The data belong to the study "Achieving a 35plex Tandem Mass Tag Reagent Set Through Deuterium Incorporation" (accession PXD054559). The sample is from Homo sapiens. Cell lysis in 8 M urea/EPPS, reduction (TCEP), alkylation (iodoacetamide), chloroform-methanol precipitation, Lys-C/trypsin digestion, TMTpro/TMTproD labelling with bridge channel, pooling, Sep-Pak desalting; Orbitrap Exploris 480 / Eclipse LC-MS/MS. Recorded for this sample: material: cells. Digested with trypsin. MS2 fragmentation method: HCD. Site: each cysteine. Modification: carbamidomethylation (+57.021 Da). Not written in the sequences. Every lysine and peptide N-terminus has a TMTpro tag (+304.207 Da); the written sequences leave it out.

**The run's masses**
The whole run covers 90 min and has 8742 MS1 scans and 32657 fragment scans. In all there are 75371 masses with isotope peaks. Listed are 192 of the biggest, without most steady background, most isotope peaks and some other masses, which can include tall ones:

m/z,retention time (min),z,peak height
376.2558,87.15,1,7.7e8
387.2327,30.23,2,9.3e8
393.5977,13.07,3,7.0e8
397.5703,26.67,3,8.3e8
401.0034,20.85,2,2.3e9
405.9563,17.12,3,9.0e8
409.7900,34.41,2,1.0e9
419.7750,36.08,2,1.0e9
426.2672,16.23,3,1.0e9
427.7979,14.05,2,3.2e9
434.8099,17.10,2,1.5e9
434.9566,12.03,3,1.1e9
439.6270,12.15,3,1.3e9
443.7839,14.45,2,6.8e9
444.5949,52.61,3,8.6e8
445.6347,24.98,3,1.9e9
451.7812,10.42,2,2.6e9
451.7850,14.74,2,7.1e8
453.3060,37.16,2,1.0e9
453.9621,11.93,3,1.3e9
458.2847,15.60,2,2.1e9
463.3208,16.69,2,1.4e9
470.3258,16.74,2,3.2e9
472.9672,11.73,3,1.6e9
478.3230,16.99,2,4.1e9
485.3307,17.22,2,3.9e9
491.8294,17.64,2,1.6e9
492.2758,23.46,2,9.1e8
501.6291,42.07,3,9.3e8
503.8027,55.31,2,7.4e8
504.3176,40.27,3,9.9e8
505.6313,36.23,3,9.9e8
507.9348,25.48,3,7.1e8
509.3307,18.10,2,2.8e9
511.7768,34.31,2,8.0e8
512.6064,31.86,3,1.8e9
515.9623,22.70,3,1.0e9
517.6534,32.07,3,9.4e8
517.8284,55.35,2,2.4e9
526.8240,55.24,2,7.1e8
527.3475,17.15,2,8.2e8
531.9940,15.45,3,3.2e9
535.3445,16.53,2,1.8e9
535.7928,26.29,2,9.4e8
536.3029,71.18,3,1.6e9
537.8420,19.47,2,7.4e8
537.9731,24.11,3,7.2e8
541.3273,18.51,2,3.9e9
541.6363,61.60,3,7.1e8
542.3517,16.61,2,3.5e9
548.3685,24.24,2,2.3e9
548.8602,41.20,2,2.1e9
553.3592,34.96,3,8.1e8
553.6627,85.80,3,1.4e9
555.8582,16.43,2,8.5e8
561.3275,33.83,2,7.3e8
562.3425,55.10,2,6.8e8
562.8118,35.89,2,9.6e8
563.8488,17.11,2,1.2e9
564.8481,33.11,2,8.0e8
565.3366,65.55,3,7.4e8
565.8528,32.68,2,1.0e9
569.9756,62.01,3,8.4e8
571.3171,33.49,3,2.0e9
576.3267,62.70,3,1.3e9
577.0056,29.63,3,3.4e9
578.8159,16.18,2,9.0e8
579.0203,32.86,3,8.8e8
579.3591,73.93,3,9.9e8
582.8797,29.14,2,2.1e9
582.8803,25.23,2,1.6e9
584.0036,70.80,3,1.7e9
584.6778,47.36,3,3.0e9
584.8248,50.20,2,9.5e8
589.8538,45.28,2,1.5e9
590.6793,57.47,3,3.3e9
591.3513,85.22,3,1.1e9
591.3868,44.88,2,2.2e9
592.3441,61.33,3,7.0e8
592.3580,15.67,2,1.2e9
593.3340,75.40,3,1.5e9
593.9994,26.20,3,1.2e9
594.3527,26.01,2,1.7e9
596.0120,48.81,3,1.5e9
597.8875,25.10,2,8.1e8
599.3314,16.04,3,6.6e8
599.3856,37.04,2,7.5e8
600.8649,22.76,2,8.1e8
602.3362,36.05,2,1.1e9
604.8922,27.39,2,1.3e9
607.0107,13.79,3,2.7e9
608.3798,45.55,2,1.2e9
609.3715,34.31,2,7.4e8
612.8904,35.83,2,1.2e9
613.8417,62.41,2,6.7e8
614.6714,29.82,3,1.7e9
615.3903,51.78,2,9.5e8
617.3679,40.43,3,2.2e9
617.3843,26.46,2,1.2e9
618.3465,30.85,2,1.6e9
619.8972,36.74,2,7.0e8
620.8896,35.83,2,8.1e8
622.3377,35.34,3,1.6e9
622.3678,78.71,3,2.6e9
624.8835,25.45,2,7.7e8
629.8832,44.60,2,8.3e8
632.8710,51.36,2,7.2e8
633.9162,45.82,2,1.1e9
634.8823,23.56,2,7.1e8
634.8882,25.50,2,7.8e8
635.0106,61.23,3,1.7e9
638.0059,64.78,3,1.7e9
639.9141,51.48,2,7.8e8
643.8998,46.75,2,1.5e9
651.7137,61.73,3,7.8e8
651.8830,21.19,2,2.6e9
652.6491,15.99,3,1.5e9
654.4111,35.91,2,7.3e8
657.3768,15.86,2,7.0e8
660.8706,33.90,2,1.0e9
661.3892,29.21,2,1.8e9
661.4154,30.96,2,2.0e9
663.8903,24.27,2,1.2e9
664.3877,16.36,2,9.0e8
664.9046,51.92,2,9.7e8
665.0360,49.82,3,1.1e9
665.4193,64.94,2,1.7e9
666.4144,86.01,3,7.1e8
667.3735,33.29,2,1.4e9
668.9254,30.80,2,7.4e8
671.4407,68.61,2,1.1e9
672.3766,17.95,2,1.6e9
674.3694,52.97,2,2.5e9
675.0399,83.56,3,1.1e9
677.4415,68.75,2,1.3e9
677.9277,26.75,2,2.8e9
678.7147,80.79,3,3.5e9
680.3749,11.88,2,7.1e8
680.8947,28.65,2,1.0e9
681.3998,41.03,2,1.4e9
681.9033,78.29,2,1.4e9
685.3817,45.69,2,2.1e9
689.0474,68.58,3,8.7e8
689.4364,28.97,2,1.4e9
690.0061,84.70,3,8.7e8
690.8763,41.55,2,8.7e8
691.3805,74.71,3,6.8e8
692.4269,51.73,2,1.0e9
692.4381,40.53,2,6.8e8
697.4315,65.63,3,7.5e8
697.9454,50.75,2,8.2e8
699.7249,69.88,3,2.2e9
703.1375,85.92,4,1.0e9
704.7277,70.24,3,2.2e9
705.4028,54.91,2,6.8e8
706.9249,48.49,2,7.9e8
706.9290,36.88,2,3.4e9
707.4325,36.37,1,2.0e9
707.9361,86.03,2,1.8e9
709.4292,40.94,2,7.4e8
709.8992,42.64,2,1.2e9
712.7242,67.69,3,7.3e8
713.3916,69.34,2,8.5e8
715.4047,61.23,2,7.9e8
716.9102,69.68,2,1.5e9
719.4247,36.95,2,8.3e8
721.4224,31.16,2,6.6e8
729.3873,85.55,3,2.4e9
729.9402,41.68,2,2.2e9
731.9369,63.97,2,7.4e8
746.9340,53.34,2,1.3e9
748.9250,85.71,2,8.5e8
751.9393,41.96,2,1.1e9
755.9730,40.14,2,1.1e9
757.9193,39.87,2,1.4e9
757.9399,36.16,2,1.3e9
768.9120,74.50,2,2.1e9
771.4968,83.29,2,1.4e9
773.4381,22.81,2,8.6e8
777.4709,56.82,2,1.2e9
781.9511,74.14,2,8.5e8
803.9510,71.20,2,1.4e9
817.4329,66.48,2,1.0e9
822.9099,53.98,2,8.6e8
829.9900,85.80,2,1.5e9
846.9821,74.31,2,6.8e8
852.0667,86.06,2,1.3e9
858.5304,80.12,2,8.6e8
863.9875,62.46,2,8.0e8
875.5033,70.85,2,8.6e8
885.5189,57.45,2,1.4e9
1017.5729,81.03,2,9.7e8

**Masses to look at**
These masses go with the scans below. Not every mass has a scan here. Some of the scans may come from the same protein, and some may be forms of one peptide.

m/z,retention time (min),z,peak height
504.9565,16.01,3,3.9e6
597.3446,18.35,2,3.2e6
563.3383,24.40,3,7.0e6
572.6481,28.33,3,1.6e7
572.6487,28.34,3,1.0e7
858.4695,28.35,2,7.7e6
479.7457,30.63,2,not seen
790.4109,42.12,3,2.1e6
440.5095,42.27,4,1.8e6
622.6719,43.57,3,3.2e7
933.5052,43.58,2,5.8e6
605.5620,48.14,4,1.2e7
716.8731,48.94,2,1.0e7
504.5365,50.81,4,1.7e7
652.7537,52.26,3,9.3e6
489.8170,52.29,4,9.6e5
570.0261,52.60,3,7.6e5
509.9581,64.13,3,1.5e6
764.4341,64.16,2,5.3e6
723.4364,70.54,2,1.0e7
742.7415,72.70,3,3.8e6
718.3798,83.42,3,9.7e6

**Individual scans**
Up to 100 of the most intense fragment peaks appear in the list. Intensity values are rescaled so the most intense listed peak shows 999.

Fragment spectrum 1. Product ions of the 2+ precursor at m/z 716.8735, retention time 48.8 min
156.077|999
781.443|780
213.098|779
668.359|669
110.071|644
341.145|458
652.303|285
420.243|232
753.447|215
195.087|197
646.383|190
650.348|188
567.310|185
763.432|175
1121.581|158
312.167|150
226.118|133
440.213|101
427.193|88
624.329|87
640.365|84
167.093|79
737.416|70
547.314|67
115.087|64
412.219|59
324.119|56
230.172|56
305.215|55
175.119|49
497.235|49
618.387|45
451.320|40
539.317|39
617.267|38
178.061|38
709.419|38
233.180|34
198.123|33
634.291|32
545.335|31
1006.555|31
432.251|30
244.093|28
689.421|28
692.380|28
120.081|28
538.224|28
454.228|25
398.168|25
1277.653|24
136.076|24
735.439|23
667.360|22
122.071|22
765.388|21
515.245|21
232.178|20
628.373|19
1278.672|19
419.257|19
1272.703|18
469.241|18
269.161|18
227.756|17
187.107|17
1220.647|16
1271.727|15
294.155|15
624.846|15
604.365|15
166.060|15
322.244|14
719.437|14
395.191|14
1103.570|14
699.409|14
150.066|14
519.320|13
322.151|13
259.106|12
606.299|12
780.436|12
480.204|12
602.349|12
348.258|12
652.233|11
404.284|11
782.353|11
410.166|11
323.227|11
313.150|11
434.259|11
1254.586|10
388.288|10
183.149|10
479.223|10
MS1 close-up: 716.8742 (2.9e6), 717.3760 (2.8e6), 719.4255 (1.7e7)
Best match: DFTLPQDVGH
Match confidence: very strong
Source protein: tRNA-splicing endonuclease subunit Sen54 (TSEN54, Q7Z6J9)
Matched peaks: 110.07: immonium H, 120.08: immonium F, 156.08: y(1), 195.09: y(2)-H2O, 198.12: PQ-CO internal, 213.10: y(2), 226.12: PQ internal, 244.09: QD internal, 294.16: y(3)-H2O, 305.22: tag ion, 312.17: y(3), 341.15: PQD internal, 420.24: b(1), 427.19: y(4), 440.21: PQDV internal, 454.23: LPQD internal, 497.24: PQDVG internal, 538.22: y(5)-NH3, 539.32: a(2), 567.31: b(2), 634.29: y(6)-H2O, 640.37: a(3), 650.35: b(3)-H2O, 652.30: y(6), 668.36: b(3), 753.45: a(4), 763.43: b(4)-H2O, 765.39: y(7), 781.44: b(4), 1006.56: b(6), 1103.57: b(7)-H2O, 1121.58: b(7), 1220.65: b(8)

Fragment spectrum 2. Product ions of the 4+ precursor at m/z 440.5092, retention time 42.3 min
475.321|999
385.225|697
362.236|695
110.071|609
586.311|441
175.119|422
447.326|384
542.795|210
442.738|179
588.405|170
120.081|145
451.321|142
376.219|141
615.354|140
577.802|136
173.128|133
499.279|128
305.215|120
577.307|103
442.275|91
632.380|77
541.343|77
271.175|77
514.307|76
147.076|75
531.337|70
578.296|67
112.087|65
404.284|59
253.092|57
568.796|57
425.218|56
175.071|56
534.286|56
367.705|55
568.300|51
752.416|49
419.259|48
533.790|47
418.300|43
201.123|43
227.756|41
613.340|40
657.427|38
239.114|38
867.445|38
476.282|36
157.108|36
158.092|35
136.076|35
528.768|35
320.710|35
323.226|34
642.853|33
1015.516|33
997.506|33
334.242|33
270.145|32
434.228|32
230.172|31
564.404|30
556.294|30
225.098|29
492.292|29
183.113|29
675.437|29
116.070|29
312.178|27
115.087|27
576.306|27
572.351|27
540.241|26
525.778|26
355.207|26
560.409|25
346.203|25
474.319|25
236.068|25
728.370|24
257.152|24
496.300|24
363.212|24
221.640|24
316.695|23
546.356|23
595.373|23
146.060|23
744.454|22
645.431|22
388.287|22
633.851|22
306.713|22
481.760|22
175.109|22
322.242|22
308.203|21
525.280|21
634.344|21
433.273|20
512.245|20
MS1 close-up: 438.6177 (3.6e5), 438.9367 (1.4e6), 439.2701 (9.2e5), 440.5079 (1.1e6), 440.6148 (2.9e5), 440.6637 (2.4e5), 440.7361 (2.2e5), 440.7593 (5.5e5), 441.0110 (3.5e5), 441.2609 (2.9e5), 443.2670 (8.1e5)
Best match: GLLSSLDHTSIRR
Match confidence: very strong
Source protein: Cytochrome c1, heme protein, mitochondrial (CYC1, P08574)
Matched peaks: 110.07: immonium H, 112.09: immonium R-NH3, 147.08: SS-CO internal, 157.11: y(1)-H2O, 158.09: y(1)-NH3, 173.13: LS-CO internal, 175.07: SS internal, 175.12: y(1), 183.11: LS-H2O internal, 201.12: LS internal, 225.10: DH-CO internal, 239.11: HT internal, 253.09: DH internal, 257.15: y(6)+++, 305.22: tag ion, 316.70: y(5)++, 334.24: a(1), 362.24: b(1), 376.22: y(6)-H2O++, 385.23: y(6)++, 434.23: y(7)-NH3++, 442.74: y(7)++, 447.33: a(2), 475.32: b(2), 499.28: y(8)++, 514.31: y(4)-NH3, 531.34: y(4), 533.79: y(9)-H2O++, 534.29: y(9)-NH3++, 542.80: y(9)++, 560.41: a(3), 577.31: y(10)-H2O++, 577.80: y(10)-NH3++, 586.31: y(10)++, 588.41: b(3), 615.35: y(5)-NH3, 632.38: y(5), 633.85: y(11)-H2O++, 634.34: y(11)-NH3++, 642.85: y(11)++, 657.43: b(4)-H2O, 675.44: b(4), 744.45: b(5)-H2O, 752.42: y(6)-NH3, 867.45: y(7)-NH3

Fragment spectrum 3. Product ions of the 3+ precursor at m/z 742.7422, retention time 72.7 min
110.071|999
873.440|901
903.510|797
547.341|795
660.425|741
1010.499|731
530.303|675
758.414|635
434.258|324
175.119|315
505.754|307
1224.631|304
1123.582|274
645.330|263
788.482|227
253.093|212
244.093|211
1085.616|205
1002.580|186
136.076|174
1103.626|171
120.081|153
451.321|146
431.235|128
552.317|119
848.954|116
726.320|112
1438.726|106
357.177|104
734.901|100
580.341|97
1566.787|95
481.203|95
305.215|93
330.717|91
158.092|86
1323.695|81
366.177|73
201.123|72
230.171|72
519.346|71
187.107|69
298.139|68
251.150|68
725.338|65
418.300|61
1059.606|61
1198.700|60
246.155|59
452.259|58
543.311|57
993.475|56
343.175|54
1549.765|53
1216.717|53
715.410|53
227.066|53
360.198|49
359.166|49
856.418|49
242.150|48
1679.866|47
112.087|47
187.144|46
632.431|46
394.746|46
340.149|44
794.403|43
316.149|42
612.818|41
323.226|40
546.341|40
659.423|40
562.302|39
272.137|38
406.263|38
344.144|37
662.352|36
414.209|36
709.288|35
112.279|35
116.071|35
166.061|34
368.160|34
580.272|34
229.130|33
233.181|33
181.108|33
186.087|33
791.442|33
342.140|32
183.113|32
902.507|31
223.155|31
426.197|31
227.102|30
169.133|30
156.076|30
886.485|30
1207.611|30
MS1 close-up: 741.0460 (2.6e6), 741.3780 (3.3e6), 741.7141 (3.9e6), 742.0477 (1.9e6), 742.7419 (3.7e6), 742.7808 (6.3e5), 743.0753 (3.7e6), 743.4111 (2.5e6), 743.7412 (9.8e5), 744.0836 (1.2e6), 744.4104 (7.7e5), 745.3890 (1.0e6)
Best match: EIIQDVTLHDLDVANAR
Match confidence: very strong
Source protein: RuvB-like 1 (RUVBL1, Q9Y265)
Matched peaks: 110.07: immonium H, 112.09: immonium R-NH3, 158.09: y(1)-NH3, 175.12: y(1), 183.11: VT-H2O internal, 186.09: AN internal, 201.12: VT internal, 223.16: LH-CO internal, 229.13: y(2)-NH3, 242.15: IQ internal, 244.09: QD internal, 246.16: y(2), 251.15: LH internal, 253.09: HD internal, 298.14: DVT-H2O internal, 305.22: tag ion, 316.15: DVT internal, 343.18: y(3)-NH3, 344.14: DLD internal, 357.18: IQD internal, 360.20: y(3), 366.18: LHD internal, 406.26: a(1), 414.21: y(4)-NH3, 431.24: y(4), 434.26: b(1), 481.20: HDLD internal, 505.75: y(9)++, 519.35: a(2), 530.30: y(5), 547.34: b(2), 612.82: y(11)++, 632.43: a(3), 645.33: y(6), 660.43: b(3), 662.35: y(12)++, 734.90: b(10)++, 758.41: y(7), 788.48: b(4), 791.44: b(11)++, 848.95: b(12)++, 856.42: y(8)-NH3, 873.44: y(8), 886.49: b(5)-NH3, 903.51: b(5), 993.48: y(9)-NH3, 1002.58: b(6), 1010.50: y(9), 1085.62: b(7)-H2O, 1103.63: b(7), 1123.58: y(10), 1198.70: b(8)-H2O, 1207.61: y(11)-NH3, 1216.72: b(8), 1224.63: y(11), 1323.70: y(12), 1438.73: y(13), 1549.77: y(14)-NH3, 1566.79: y(14), 1679.87: y(15)

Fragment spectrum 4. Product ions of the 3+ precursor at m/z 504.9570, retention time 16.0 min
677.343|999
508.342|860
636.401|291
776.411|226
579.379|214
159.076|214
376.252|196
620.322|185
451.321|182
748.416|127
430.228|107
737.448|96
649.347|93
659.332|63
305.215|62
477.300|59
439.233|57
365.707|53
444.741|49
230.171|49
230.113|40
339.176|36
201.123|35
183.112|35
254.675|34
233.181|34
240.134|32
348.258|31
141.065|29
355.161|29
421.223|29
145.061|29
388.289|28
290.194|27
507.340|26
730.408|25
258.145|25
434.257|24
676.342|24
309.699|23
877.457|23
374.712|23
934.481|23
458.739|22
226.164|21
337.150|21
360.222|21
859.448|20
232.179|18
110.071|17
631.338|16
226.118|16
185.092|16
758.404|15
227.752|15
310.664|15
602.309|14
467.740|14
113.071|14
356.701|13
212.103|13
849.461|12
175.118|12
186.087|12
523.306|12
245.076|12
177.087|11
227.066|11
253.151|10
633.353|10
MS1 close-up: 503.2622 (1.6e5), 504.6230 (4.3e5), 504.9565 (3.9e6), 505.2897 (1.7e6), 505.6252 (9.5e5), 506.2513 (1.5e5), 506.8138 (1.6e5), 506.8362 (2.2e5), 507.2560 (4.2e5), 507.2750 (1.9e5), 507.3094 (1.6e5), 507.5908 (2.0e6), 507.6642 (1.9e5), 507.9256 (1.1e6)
Best match: AEN[+0.9840]GVTGAGK
Match confidence: very strong
Source protein: tRNA-splicing endonuclease subunit Sen54 (TSEN54, Q7Z6J9)
Matched peaks: 141.07: TG-H2O internal, 159.08: TG internal, 183.11: VT-H2O internal, 186.09: GAG internal, 201.12: VT internal, 212.10: TGA-H2O internal, 226.16: y(1)++, 227.07: EN[+0.9840]-H2O internal, 230.11: TGA internal, 240.13: GVT-H2O internal, 245.08: EN[+0.9840] internal, 254.68: y(2)++, 258.15: GVT internal, 290.19: y(3)++, 305.22: tag ion, 348.26: a(1), 360.22: y(5)-H2O++, 376.25: b(1), 451.32: y(1), 477.30: a(2), 508.34: y(2), 579.38: y(3), 602.31: b(3)-H2O, 620.32: b(3), 636.40: y(4), 649.35: a(4), 659.33: b(4)-H2O, 677.34: b(4), 737.45: y(5), 748.42: a(5), 758.40: b(5)-H2O, 776.41: b(5), 849.46: a(6), 859.45: b(6)-H2O, 877.46: b(6), 934.48: b(7)

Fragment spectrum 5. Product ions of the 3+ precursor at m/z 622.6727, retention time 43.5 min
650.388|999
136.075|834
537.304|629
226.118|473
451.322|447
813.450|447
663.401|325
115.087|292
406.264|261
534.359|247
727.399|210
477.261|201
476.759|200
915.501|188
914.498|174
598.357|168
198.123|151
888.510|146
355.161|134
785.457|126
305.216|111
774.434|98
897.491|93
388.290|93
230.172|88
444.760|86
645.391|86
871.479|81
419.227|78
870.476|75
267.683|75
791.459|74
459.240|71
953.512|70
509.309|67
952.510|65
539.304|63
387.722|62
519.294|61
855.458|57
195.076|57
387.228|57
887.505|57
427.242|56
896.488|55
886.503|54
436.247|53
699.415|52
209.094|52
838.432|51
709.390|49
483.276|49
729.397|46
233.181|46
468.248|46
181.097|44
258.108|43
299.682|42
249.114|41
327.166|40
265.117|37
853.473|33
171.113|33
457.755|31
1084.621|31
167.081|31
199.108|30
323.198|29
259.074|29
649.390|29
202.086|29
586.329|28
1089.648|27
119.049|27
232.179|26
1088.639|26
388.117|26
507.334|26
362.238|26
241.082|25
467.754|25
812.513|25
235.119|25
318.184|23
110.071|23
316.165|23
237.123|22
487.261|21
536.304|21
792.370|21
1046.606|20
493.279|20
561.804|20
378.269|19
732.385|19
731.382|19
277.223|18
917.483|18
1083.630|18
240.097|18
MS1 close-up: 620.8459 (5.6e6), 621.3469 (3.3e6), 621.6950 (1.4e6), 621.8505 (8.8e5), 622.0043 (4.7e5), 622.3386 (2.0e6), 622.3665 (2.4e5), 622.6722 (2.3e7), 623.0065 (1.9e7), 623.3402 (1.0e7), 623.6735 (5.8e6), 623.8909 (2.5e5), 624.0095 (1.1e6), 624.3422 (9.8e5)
Best match: TMLYTPQEM[+15.9949]K
Match confidence: very strong
Source protein: RuvB-like 1 (RUVBL1, Q9Y265)
Matched peaks: 136.08: immonium Y, 171.11: TP-CO internal, 181.10: TP-H2O internal, 198.12: PQ-CO internal, 199.11: TP internal, 226.12: PQ internal, 237.12: YT-CO internal, 240.10: QE-H2O internal, 258.11: QE internal, 265.12: YT internal, 267.68: y(2)-CH4SO++, 299.68: y(2)++, 305.22: tag ion, 327.17: TPQ internal, 355.16: PQE internal, 378.27: a(1), 406.26: b(1), 419.23: y(4)-H2O++, 444.76: y(5)-CH4SO++, 451.32: y(1), 467.75: y(5)-H2O++, 468.25: y(5)-NH3++, 476.76: y(5)++, 477.26: y(5)++ isotope, 509.31: a(2), 519.29: b(2)-H2O, 534.36: y(2)-CH4SO, 537.30: b(2), 598.36: y(2), 650.39: b(3), 663.40: y(3)-CH4SO, 709.39: y(3)-H2O, 727.40: y(3), 785.46: a(4), 791.46: y(4)-CH4SO, 813.45: b(4), 838.43: y(4)-NH3, 855.46: y(4), 886.50: a(5), 887.51: a(5) isotope, 888.51: y(5)-CH4SO, 896.49: b(5)-H2O, 914.50: b(5), 915.50: b(5) isotope, 952.51: y(5), 953.51: y(5) isotope

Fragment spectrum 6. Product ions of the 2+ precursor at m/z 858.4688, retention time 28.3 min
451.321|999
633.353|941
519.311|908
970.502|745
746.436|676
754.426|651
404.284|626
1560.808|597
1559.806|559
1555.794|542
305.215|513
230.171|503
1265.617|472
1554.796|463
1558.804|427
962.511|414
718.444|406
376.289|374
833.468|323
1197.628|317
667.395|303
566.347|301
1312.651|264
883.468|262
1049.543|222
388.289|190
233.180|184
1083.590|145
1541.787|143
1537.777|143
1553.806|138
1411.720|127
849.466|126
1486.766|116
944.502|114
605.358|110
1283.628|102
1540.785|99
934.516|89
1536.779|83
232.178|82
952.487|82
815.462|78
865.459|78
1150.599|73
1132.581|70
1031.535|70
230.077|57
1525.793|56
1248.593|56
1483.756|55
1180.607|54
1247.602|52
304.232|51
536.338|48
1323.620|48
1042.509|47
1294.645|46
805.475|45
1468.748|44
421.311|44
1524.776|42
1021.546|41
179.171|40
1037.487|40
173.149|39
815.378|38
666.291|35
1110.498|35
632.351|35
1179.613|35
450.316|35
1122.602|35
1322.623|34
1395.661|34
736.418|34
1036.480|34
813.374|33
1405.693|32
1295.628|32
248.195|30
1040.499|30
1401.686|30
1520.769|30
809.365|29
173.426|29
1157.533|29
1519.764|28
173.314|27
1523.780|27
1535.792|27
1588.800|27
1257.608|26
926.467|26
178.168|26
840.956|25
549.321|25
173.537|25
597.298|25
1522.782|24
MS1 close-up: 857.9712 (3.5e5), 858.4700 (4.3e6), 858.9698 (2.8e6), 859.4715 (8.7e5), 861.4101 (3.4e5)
Best match: VDNISESTDK
Match confidence: very strong
Source protein: PHD finger protein 3 (PHF3, Q92576)
Matched peaks: 230.08: DN internal, 305.22: tag ion, 376.29: a(1), 404.28: b(1), 451.32: y(1), 519.31: b(2), 549.32: y(2)-NH3, 566.35: y(2), 605.36: a(3), 633.35: b(3), 667.40: y(3), 718.44: a(4), 736.42: y(4)-H2O, 746.44: b(4), 754.43: y(4), 805.48: a(5), 815.46: b(5)-H2O, 833.47: b(5), 849.47: prec-H2O++, 865.46: y(5)-H2O, 883.47: y(5), 934.52: a(6), 944.50: b(6)-H2O, 952.49: y(6)-H2O, 962.51: b(6), 970.50: y(6), 1021.55: a(7), 1031.54: b(7)-H2O, 1049.54: b(7), 1083.59: y(7), 1122.60: a(8), 1132.58: b(8)-H2O, 1150.60: b(8), 1179.61: y(8)-H2O, 1180.61: y(8)-NH3, 1197.63: y(8), 1247.60: b(9)-H2O, 1248.59: b(9)-NH3, 1265.62: b(9), 1294.65: y(9)-H2O, 1295.63: y(9)-NH3, 1312.65: y(9)

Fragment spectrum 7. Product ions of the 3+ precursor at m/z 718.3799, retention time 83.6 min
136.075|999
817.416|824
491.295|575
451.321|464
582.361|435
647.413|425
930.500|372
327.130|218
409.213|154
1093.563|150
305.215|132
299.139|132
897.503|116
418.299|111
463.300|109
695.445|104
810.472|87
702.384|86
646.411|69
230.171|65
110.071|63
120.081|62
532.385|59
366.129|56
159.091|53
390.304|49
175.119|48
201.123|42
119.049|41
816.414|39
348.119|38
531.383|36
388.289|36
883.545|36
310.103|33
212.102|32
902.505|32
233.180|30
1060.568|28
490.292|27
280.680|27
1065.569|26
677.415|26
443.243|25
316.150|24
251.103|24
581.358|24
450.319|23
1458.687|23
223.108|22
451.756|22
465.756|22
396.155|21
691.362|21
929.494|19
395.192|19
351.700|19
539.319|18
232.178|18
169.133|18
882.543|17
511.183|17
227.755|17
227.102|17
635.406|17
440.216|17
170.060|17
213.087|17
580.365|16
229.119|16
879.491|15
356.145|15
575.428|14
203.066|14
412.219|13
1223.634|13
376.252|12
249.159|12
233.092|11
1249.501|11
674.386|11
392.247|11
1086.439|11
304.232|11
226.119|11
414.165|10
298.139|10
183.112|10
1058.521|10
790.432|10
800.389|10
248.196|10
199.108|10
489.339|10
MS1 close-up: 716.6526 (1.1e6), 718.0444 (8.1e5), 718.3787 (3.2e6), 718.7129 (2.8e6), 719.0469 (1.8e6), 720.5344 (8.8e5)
Best match: WPNDIYYSDLMK
Match confidence: very strong
Source protein: Biotin--protein ligase (HLCS, P50747)
Matched peaks: 136.08: immonium Y, 159.09: immonium W, 201.12: DI-CO internal, 203.07: SD internal, 212.10: PN internal, 223.11: YS-CO internal, 229.12: DI internal, 233.09: YS-H2O internal, 251.10: YS internal, 298.14: SDL-H2O internal, 305.22: tag ion, 316.15: SDL internal, 327.13: PND internal, 348.12: YSD-H2O internal, 366.13: YSD internal, 396.16: YYS-H2O internal, 414.17: YYS internal, 440.22: IYY internal, 451.32: y(1), 463.30: a(1), 491.30: b(1), 582.36: y(2), 695.45: y(3), 702.38: b(3), 800.39: b(4)-NH3, 810.47: y(4), 817.42: b(4), 879.49: y(5)-H2O, 897.50: y(5), 902.51: a(5), 930.50: b(5), 1060.57: y(6), 1065.57: a(6), 1093.56: b(6), 1223.63: y(7), 1458.69: b(9)

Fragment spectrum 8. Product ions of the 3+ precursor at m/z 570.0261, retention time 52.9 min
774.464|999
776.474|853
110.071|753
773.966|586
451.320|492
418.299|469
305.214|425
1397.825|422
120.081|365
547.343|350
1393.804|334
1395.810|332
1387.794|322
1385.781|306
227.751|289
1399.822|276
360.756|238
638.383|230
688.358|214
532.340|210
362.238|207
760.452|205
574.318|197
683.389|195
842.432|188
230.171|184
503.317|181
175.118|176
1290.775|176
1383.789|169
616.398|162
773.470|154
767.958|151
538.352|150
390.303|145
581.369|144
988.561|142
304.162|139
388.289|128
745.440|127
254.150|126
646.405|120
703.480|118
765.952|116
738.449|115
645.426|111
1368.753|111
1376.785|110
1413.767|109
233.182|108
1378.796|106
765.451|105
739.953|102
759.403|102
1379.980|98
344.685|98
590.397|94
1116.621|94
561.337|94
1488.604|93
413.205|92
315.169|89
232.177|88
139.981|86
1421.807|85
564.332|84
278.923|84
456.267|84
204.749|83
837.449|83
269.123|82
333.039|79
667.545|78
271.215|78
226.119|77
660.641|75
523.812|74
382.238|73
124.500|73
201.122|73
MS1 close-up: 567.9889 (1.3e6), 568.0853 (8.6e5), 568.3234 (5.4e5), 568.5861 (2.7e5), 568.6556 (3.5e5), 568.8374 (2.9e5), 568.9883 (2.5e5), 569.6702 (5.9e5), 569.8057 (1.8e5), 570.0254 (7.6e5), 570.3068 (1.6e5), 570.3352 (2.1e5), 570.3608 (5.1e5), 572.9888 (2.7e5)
Best match: IEVNVELRK
Match confidence: very strong
Source protein: Importin subunit alpha-1 (KPNA2, P52292)
Matched peaks: 305.21: tag ion, 360.76: y(3)++, 390.30: a(1), 418.30: b(1), 451.32: y(1), 547.34: b(2), 581.37: y(7)++, 590.40: y(2)-NH3, 646.41: b(3), 703.48: y(3)-NH3, 760.45: b(4), 988.56: b(6), 1290.78: y(8)

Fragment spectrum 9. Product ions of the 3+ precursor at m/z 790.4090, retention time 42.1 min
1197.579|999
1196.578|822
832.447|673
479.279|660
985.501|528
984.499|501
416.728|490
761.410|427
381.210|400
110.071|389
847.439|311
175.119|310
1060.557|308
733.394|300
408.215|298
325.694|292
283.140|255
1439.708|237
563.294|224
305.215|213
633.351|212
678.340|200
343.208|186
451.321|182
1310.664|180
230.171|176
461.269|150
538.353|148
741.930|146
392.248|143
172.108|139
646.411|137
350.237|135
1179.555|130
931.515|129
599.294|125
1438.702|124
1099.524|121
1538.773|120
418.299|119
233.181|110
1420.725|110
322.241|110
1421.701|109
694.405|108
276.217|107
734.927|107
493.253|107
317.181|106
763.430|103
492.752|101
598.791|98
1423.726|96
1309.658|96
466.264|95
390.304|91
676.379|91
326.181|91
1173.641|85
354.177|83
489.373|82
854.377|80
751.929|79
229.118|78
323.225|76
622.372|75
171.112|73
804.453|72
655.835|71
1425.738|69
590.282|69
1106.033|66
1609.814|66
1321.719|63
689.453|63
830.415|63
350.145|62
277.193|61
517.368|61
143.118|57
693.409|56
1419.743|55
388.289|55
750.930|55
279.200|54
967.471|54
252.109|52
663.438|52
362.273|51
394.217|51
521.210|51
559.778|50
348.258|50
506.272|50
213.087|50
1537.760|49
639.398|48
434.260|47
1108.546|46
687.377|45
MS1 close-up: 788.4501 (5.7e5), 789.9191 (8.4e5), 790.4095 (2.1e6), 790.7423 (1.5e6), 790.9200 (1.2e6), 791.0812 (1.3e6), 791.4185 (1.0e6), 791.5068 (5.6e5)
Best match: SSPGQAVELPDHNGLGYPAR
Match confidence: very strong
Source protein: Serine/threonine-protein kinase SIK3 (SIK3, Q9Y2K2)
Matched peaks: 110.07: immonium H, 143.12: AV-CO internal, 171.11: AV internal, 172.11: y(3)++, 175.12: y(1), 213.09: PD internal, 229.12: VE internal, 252.11: HN internal, 283.14: PGQ internal, 305.22: tag ion, 326.18: y(3)-NH3, 343.21: y(3), 350.15: PDH internal, 354.18: PGQA internal, 392.25: b(1), 461.27: b(2)-H2O, 479.28: b(2), 492.75: y(9)++, 493.25: y(9)++ isotope, 506.27: y(4), 521.21: PDHNG internal, 563.29: y(5), 590.28: y(11)-NH3++, 598.79: y(11)++, 599.29: y(11)++ isotope, 633.35: b(4), 676.38: y(6), 733.39: y(7), 761.41: b(5), 804.45: a(6), 830.42: y(8)-NH3, 832.45: b(6), 847.44: y(8), 931.52: b(7), 967.47: y(9)-NH3, 984.50: y(9), 985.50: y(9) isotope, 1060.56: b(8), 1099.52: y(10), 1173.64: b(9), 1179.56: y(11)-NH3, 1196.58: y(11), 1197.58: y(11) isotope, 1309.66: y(12), 1438.70: y(13), 1537.76: y(14)

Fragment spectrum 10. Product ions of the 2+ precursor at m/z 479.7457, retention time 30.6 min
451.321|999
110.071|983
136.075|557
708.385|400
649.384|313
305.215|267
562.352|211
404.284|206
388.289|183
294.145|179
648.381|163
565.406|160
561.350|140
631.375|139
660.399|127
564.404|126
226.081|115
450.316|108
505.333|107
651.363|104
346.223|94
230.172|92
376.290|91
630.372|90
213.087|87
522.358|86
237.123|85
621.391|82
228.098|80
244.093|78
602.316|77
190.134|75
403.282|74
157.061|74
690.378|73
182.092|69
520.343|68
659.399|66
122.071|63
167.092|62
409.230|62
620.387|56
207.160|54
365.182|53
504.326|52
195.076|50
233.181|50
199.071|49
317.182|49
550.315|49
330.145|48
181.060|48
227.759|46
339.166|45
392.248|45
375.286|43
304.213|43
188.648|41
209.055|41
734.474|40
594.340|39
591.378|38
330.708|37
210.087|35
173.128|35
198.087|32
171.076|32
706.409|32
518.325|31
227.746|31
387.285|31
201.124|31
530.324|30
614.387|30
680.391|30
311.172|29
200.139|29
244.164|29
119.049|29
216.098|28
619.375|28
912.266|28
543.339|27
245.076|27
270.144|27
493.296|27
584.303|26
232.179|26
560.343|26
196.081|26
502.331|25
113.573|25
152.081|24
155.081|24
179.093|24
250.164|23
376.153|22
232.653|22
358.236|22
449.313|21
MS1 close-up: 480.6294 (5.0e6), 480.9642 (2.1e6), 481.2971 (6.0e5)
Best match: unidentified

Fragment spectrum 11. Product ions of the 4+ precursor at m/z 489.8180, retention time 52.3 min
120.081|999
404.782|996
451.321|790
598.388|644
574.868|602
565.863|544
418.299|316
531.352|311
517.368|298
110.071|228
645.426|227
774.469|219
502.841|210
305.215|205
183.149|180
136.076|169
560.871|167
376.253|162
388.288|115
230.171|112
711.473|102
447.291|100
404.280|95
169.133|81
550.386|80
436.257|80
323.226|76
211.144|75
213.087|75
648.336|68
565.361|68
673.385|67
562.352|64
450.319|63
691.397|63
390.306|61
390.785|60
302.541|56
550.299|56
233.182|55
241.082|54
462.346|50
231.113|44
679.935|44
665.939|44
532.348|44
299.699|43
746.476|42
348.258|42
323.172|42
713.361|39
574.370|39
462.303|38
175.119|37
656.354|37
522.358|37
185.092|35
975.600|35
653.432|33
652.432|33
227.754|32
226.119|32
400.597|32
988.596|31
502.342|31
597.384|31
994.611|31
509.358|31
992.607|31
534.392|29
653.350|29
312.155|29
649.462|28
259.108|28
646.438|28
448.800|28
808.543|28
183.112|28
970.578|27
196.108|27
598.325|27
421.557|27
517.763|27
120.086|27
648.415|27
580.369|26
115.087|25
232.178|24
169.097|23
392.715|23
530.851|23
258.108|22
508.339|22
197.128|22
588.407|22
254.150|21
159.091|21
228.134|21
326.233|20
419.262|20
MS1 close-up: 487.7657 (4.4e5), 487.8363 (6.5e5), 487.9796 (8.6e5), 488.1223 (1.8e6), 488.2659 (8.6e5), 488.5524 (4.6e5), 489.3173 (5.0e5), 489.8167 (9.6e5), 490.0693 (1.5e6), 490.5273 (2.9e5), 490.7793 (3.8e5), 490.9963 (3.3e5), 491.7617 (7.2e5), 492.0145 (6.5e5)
Best match: AKPVGSPLFK
Match confidence: very strong
Source protein: PHD finger protein 3 (PHF3, Q92576)
Matched peaks: 120.08: immonium F, 169.13: PV-CO internal, 183.15: PL-CO internal, 185.09: SP internal, 197.13: PV internal, 211.14: PL internal, 254.15: PVG internal, 299.70: y(2)++, 305.22: tag ion, 348.26: a(1), 376.25: b(1), 404.78: b(2)++, 451.32: y(1), 502.84: b(4)++, 531.35: b(5)++, 565.86: b(6)-H2O++, 574.87: b(6)++, 598.39: y(2), 679.94: b(8)++, 711.47: y(3)

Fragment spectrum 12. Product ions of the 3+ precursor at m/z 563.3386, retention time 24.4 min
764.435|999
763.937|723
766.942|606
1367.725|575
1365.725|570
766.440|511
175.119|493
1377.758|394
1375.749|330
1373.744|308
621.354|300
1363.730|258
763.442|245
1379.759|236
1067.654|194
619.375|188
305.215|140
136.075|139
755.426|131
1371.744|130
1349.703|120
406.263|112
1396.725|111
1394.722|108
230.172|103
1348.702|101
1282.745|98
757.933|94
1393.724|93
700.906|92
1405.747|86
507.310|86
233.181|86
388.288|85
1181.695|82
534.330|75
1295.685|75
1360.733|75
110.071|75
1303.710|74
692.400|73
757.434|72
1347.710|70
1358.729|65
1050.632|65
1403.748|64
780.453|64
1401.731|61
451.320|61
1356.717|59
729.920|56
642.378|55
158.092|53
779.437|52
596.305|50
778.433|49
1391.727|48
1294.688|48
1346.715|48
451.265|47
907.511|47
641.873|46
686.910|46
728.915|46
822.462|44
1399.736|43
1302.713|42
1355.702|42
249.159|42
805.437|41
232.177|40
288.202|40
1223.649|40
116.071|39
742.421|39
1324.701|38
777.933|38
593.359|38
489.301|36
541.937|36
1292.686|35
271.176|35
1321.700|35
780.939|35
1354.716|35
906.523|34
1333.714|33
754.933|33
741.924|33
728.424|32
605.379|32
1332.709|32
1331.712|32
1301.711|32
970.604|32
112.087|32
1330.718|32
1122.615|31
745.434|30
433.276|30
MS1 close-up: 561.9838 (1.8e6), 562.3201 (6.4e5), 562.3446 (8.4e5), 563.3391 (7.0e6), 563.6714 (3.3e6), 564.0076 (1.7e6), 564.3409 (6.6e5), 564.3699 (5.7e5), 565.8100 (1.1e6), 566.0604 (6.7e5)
Best match: TTNPSKYIR
Match confidence: very strong
Source protein: Coatomer subunit gamma-1 (COPG1, Q9Y678)
Matched peaks: 112.09: immonium R-NH3, 136.08: immonium Y, 158.09: y(1)-NH3, 175.12: y(1), 271.18: y(2)-NH3, 288.20: y(2), 305.22: tag ion, 406.26: b(1), 451.27: y(3), 489.30: b(2)-H2O, 507.31: b(2), 534.33: y(6)++, 593.36: a(3), 619.38: b(6)++, 621.35: b(3), 641.87: y(8)++, 642.38: y(8)++ isotope, 692.40: b(7)-NH3++, 700.91: b(7)++, 780.45: PSKY internal, 805.44: b(5), 970.60: y(5), 1050.63: y(6)-NH3, 1067.65: y(6), 1181.70: y(7), 1282.75: y(8)

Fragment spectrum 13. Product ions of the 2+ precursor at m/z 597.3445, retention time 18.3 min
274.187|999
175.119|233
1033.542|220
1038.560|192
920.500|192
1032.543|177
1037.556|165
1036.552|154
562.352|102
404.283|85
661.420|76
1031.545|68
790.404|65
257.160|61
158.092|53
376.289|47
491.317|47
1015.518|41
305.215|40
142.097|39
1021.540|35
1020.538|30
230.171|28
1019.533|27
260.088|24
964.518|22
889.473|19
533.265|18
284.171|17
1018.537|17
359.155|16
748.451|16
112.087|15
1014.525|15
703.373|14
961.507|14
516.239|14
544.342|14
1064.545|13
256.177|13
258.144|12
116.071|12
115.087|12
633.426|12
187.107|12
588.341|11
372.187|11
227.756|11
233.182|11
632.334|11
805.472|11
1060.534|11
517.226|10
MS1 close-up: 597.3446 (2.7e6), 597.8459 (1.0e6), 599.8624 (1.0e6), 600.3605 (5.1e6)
Best match: VSAVSGDVR
Match confidence: very strong
Source protein: Cell division control protein 6 homolog (CDC6, Q99741)
Matched peaks: 112.09: immonium R-NH3, 158.09: y(1)-NH3, 175.12: y(1), 187.11: VS internal, 256.18: y(2)-H2O, 257.16: y(2)-NH3, 258.14: SAV internal, 260.09: SGD internal, 274.19: y(2), 305.22: tag ion, 359.16: VSGD internal, 372.19: y(3)-NH3, 376.29: a(1), 404.28: b(1), 491.32: b(2), 516.24: y(5)-NH3, 533.27: y(5), 544.34: b(3)-H2O, 562.35: b(3), 588.34: prec-H2O++, 632.33: y(6), 633.43: a(4), 661.42: b(4), 703.37: y(7), 748.45: b(5), 790.40: y(8), 805.47: b(6), 920.50: b(7)

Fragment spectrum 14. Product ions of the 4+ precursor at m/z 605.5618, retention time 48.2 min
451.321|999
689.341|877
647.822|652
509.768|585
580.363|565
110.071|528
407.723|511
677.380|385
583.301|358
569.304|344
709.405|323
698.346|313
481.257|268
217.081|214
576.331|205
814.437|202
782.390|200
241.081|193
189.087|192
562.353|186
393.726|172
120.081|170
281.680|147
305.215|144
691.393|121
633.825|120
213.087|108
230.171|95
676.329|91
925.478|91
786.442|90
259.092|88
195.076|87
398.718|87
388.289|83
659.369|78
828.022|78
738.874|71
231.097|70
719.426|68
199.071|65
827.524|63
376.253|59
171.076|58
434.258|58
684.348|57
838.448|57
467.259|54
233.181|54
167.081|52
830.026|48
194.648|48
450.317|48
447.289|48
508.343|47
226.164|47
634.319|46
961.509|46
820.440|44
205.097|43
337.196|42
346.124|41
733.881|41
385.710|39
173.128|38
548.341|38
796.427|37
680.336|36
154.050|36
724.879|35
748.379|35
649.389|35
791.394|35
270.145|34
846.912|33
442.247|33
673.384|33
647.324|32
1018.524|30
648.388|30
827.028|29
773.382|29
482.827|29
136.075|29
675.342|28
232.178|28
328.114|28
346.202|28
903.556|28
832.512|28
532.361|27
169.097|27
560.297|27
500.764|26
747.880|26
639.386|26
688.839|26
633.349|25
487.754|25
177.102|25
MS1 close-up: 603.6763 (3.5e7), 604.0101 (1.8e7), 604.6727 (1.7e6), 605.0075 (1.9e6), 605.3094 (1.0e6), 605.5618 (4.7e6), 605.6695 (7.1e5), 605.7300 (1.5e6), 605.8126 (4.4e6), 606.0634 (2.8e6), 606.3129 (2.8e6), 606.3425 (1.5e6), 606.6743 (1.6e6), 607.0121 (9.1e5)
Best match: AAETHFGFETVSEEEK
Match confidence: very strong
Source protein: 2-methoxy-6-polyprenyl-1,4-benzoquinol methylase, mitochondrial (COQ5, Q5HYK3)
Matched peaks: 110.07: immonium H, 120.08: immonium F, 177.10: FG-CO internal, 189.09: SE-CO internal, 199.07: SE-H2O internal, 205.10: FG internal, 213.09: ET-H2O internal, 217.08: SE internal, 226.16: y(1)++, 231.10: ET internal, 241.08: EE-H2O internal, 259.09: EE internal, 281.68: y(2)-H2O++, 305.22: tag ion, 328.11: SEE-H2O internal, 346.12: SEE internal, 346.20: y(3)-H2O++, 376.25: b(1), 398.72: b(5)-H2O++, 407.72: b(5)++, 447.29: b(2), 451.32: y(1), 481.26: b(6)++, 500.76: b(7)-H2O++, 509.77: b(7)++, 548.34: a(3), 562.35: y(2)-H2O, 576.33: b(3), 580.36: y(2), 583.30: b(8)++, 647.82: b(9)++, 649.39: a(4), 659.37: b(4)-H2O, 677.38: b(4), 689.34: b(10)-H2O++, 691.39: y(3)-H2O, 698.35: b(10)++, 709.41: y(3), 738.87: b(11)-H2O++, 747.88: b(11)++, 748.38: b(11)++ isotope, 782.39: b(12)-H2O++, 786.44: a(5), 791.39: b(12)++, 796.43: b(5)-H2O, 814.44: b(5), 820.44: y(4)-H2O, 838.45: y(4), 846.91: b(13)-H2O++, 925.48: y(5), 961.51: b(6), 1018.52: b(7)

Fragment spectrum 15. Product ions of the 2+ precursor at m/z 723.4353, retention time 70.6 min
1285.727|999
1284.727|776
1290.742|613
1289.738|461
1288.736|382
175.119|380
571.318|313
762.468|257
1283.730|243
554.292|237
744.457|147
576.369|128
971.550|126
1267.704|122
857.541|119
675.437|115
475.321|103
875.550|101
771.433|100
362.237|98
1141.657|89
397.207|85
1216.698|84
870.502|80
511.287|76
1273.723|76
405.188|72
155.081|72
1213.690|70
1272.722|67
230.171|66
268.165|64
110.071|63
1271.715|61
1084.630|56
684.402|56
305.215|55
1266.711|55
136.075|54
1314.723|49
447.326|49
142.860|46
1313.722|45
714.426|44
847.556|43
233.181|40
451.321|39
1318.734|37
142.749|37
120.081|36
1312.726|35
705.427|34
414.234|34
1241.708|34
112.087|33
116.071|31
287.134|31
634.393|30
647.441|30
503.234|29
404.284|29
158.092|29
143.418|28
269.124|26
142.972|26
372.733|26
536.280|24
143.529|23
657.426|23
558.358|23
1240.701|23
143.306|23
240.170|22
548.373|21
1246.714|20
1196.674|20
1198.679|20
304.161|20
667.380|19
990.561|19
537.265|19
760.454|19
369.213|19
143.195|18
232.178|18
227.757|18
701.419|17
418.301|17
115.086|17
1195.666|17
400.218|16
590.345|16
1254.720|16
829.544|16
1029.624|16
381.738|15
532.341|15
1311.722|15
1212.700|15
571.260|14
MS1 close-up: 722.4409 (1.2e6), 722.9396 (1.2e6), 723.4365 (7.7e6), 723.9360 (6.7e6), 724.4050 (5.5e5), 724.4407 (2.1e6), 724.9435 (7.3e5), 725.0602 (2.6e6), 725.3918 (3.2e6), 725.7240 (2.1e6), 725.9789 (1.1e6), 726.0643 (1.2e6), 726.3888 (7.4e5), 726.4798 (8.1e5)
Best match: GLTVSIPGLER
Match confidence: very strong
Source protein: Coatomer subunit gamma-1 (COPG1, Q9Y678)
Matched peaks: 112.09: immonium R-NH3, 158.09: y(1)-NH3, 175.12: y(1), 268.17: IPG internal, 287.13: y(2)-NH3, 304.16: y(2), 305.22: tag ion, 362.24: b(1), 397.21: PGLE internal, 400.22: y(3)-NH3, 447.33: a(2), 475.32: b(2), 548.37: a(3), 554.29: y(5)-NH3, 558.36: b(3)-H2O, 571.32: y(5), 576.37: b(3), 647.44: a(4), 657.43: b(4)-H2O, 667.38: y(6)-NH3, 675.44: b(4), 684.40: y(6), 714.43: prec-H2O++, 744.46: b(5)-H2O, 762.47: b(5), 771.43: y(7), 847.56: a(6), 857.54: b(6)-H2O, 870.50: y(8), 875.55: b(6), 971.55: y(9), 1029.62: b(8), 1084.63: y(10)

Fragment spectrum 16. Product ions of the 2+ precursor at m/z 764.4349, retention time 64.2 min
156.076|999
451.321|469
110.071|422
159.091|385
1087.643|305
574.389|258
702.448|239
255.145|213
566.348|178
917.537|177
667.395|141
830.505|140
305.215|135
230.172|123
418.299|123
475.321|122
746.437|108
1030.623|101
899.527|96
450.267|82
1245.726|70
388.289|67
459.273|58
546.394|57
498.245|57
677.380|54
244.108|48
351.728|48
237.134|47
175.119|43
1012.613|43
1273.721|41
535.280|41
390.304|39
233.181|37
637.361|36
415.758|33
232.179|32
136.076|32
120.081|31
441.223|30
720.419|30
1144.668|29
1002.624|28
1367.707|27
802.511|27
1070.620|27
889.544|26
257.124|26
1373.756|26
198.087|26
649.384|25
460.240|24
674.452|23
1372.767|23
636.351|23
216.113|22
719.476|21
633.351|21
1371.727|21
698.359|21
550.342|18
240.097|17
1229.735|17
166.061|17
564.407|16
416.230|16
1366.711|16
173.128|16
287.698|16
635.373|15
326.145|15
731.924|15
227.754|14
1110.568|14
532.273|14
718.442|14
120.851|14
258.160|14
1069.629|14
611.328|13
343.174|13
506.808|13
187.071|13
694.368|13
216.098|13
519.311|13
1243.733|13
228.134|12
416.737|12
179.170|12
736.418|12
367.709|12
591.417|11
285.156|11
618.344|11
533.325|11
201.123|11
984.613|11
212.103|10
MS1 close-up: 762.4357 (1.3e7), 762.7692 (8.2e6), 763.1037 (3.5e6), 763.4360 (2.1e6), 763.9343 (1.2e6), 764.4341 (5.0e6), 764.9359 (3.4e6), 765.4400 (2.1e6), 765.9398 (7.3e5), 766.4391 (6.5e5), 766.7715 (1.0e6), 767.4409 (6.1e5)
Best match: LGVQQSLGWVH
Match confidence: very strong
Source protein: Cyclin-dependent kinases regulatory subunit 2 (CKS2, P33552)
Matched peaks: 110.07: immonium H, 156.08: y(1), 159.09: immonium W, 173.13: SL-CO internal, 198.09: QS-H2O internal, 201.12: SL internal, 216.10: QS internal, 216.11: GW-CO internal, 228.13: VQ internal, 237.13: y(2)-H2O, 244.11: GW internal, 255.15: y(2), 257.12: QQ internal, 285.16: GVQ internal, 305.22: tag ion, 343.17: GWV internal, 390.30: a(1), 418.30: b(1), 441.22: y(3), 475.32: b(2), 498.25: y(4), 546.39: a(3), 574.39: b(3), 611.33: y(5), 674.45: a(4), 698.36: y(6), 702.45: b(4), 802.51: a(5), 830.51: b(5), 889.54: a(6), 899.53: b(6)-H2O, 917.54: b(6), 1002.62: a(7), 1012.61: b(7)-H2O, 1030.62: b(7), 1069.63: b(8)-H2O, 1070.62: b(8)-NH3, 1087.64: b(8), 1110.57: y(10), 1245.73: a(9), 1273.72: b(9)

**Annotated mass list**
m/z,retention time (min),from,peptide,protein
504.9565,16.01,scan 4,AEN[+0.9840]GVTGAGK,TSEN54
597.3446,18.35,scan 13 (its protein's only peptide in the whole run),VSAVSGDVR,CDC6 (rests on one peptide)
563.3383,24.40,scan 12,TTNPSKYIR,COPG1
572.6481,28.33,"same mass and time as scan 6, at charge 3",VDNISESTDK,PHF3
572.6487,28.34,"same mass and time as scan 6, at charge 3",VDNISESTDK,PHF3
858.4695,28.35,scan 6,VDNISESTDK,PHF3
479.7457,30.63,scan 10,unknown,-
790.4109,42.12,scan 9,SSPGQAVELPDHNGLGYPAR,SIK3
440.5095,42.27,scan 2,GLLSSLDHTSIRR,CYC1
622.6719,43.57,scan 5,TMLYTPQEM[+15.9949]K,RUVBL1
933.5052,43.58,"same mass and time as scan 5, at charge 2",TMLYTPQEM[+15.9949]K,RUVBL1
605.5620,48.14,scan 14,AAETHFGFETVSEEEK,COQ5
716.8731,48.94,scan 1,DFTLPQDVGH,TSEN54
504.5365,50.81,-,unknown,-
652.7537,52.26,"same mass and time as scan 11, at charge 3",AKPVGSPLFK,PHF3
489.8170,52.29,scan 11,AKPVGSPLFK,PHF3
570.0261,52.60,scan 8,IEVNVELRK,KPNA2
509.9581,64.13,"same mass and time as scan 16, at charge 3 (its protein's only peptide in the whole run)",LGVQQSLGWVH,CKS2 (rests on one peptide)
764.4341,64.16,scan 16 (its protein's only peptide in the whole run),LGVQQSLGWVH,CKS2 (rests on one peptide)
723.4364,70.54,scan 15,GLTVSIPGLER,COPG1
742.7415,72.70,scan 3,EIIQDVTLHDLDVANAR,RUVBL1
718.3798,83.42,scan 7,WPNDIYYSDLMK,HLCS

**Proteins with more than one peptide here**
- Scans 1 and 4: 2 peptides of tRNA-splicing endonuclease subunit Sen54 (TSEN54, Q7Z6J9). These scans cover residues 284-293 and 517-526 of its 526 residues.
- Scans 3 and 5: 2 peptides of RuvB-like 1 (RUVBL1, Q9Y265). These scans cover residues 233-249 and 363-372 of its 456 residues.
- Scans 6 and 11: 2 peptides of PHD finger protein 3 (PHF3, Q92576). These scans cover residues 278-287 and 1527-1536 of its 2039 residues.
- Scans 12 and 15: 2 peptides of Coatomer subunit gamma-1 (COPG1, Q9Y678). These scans cover residues 466-474 and 550-560 of its 874 residues.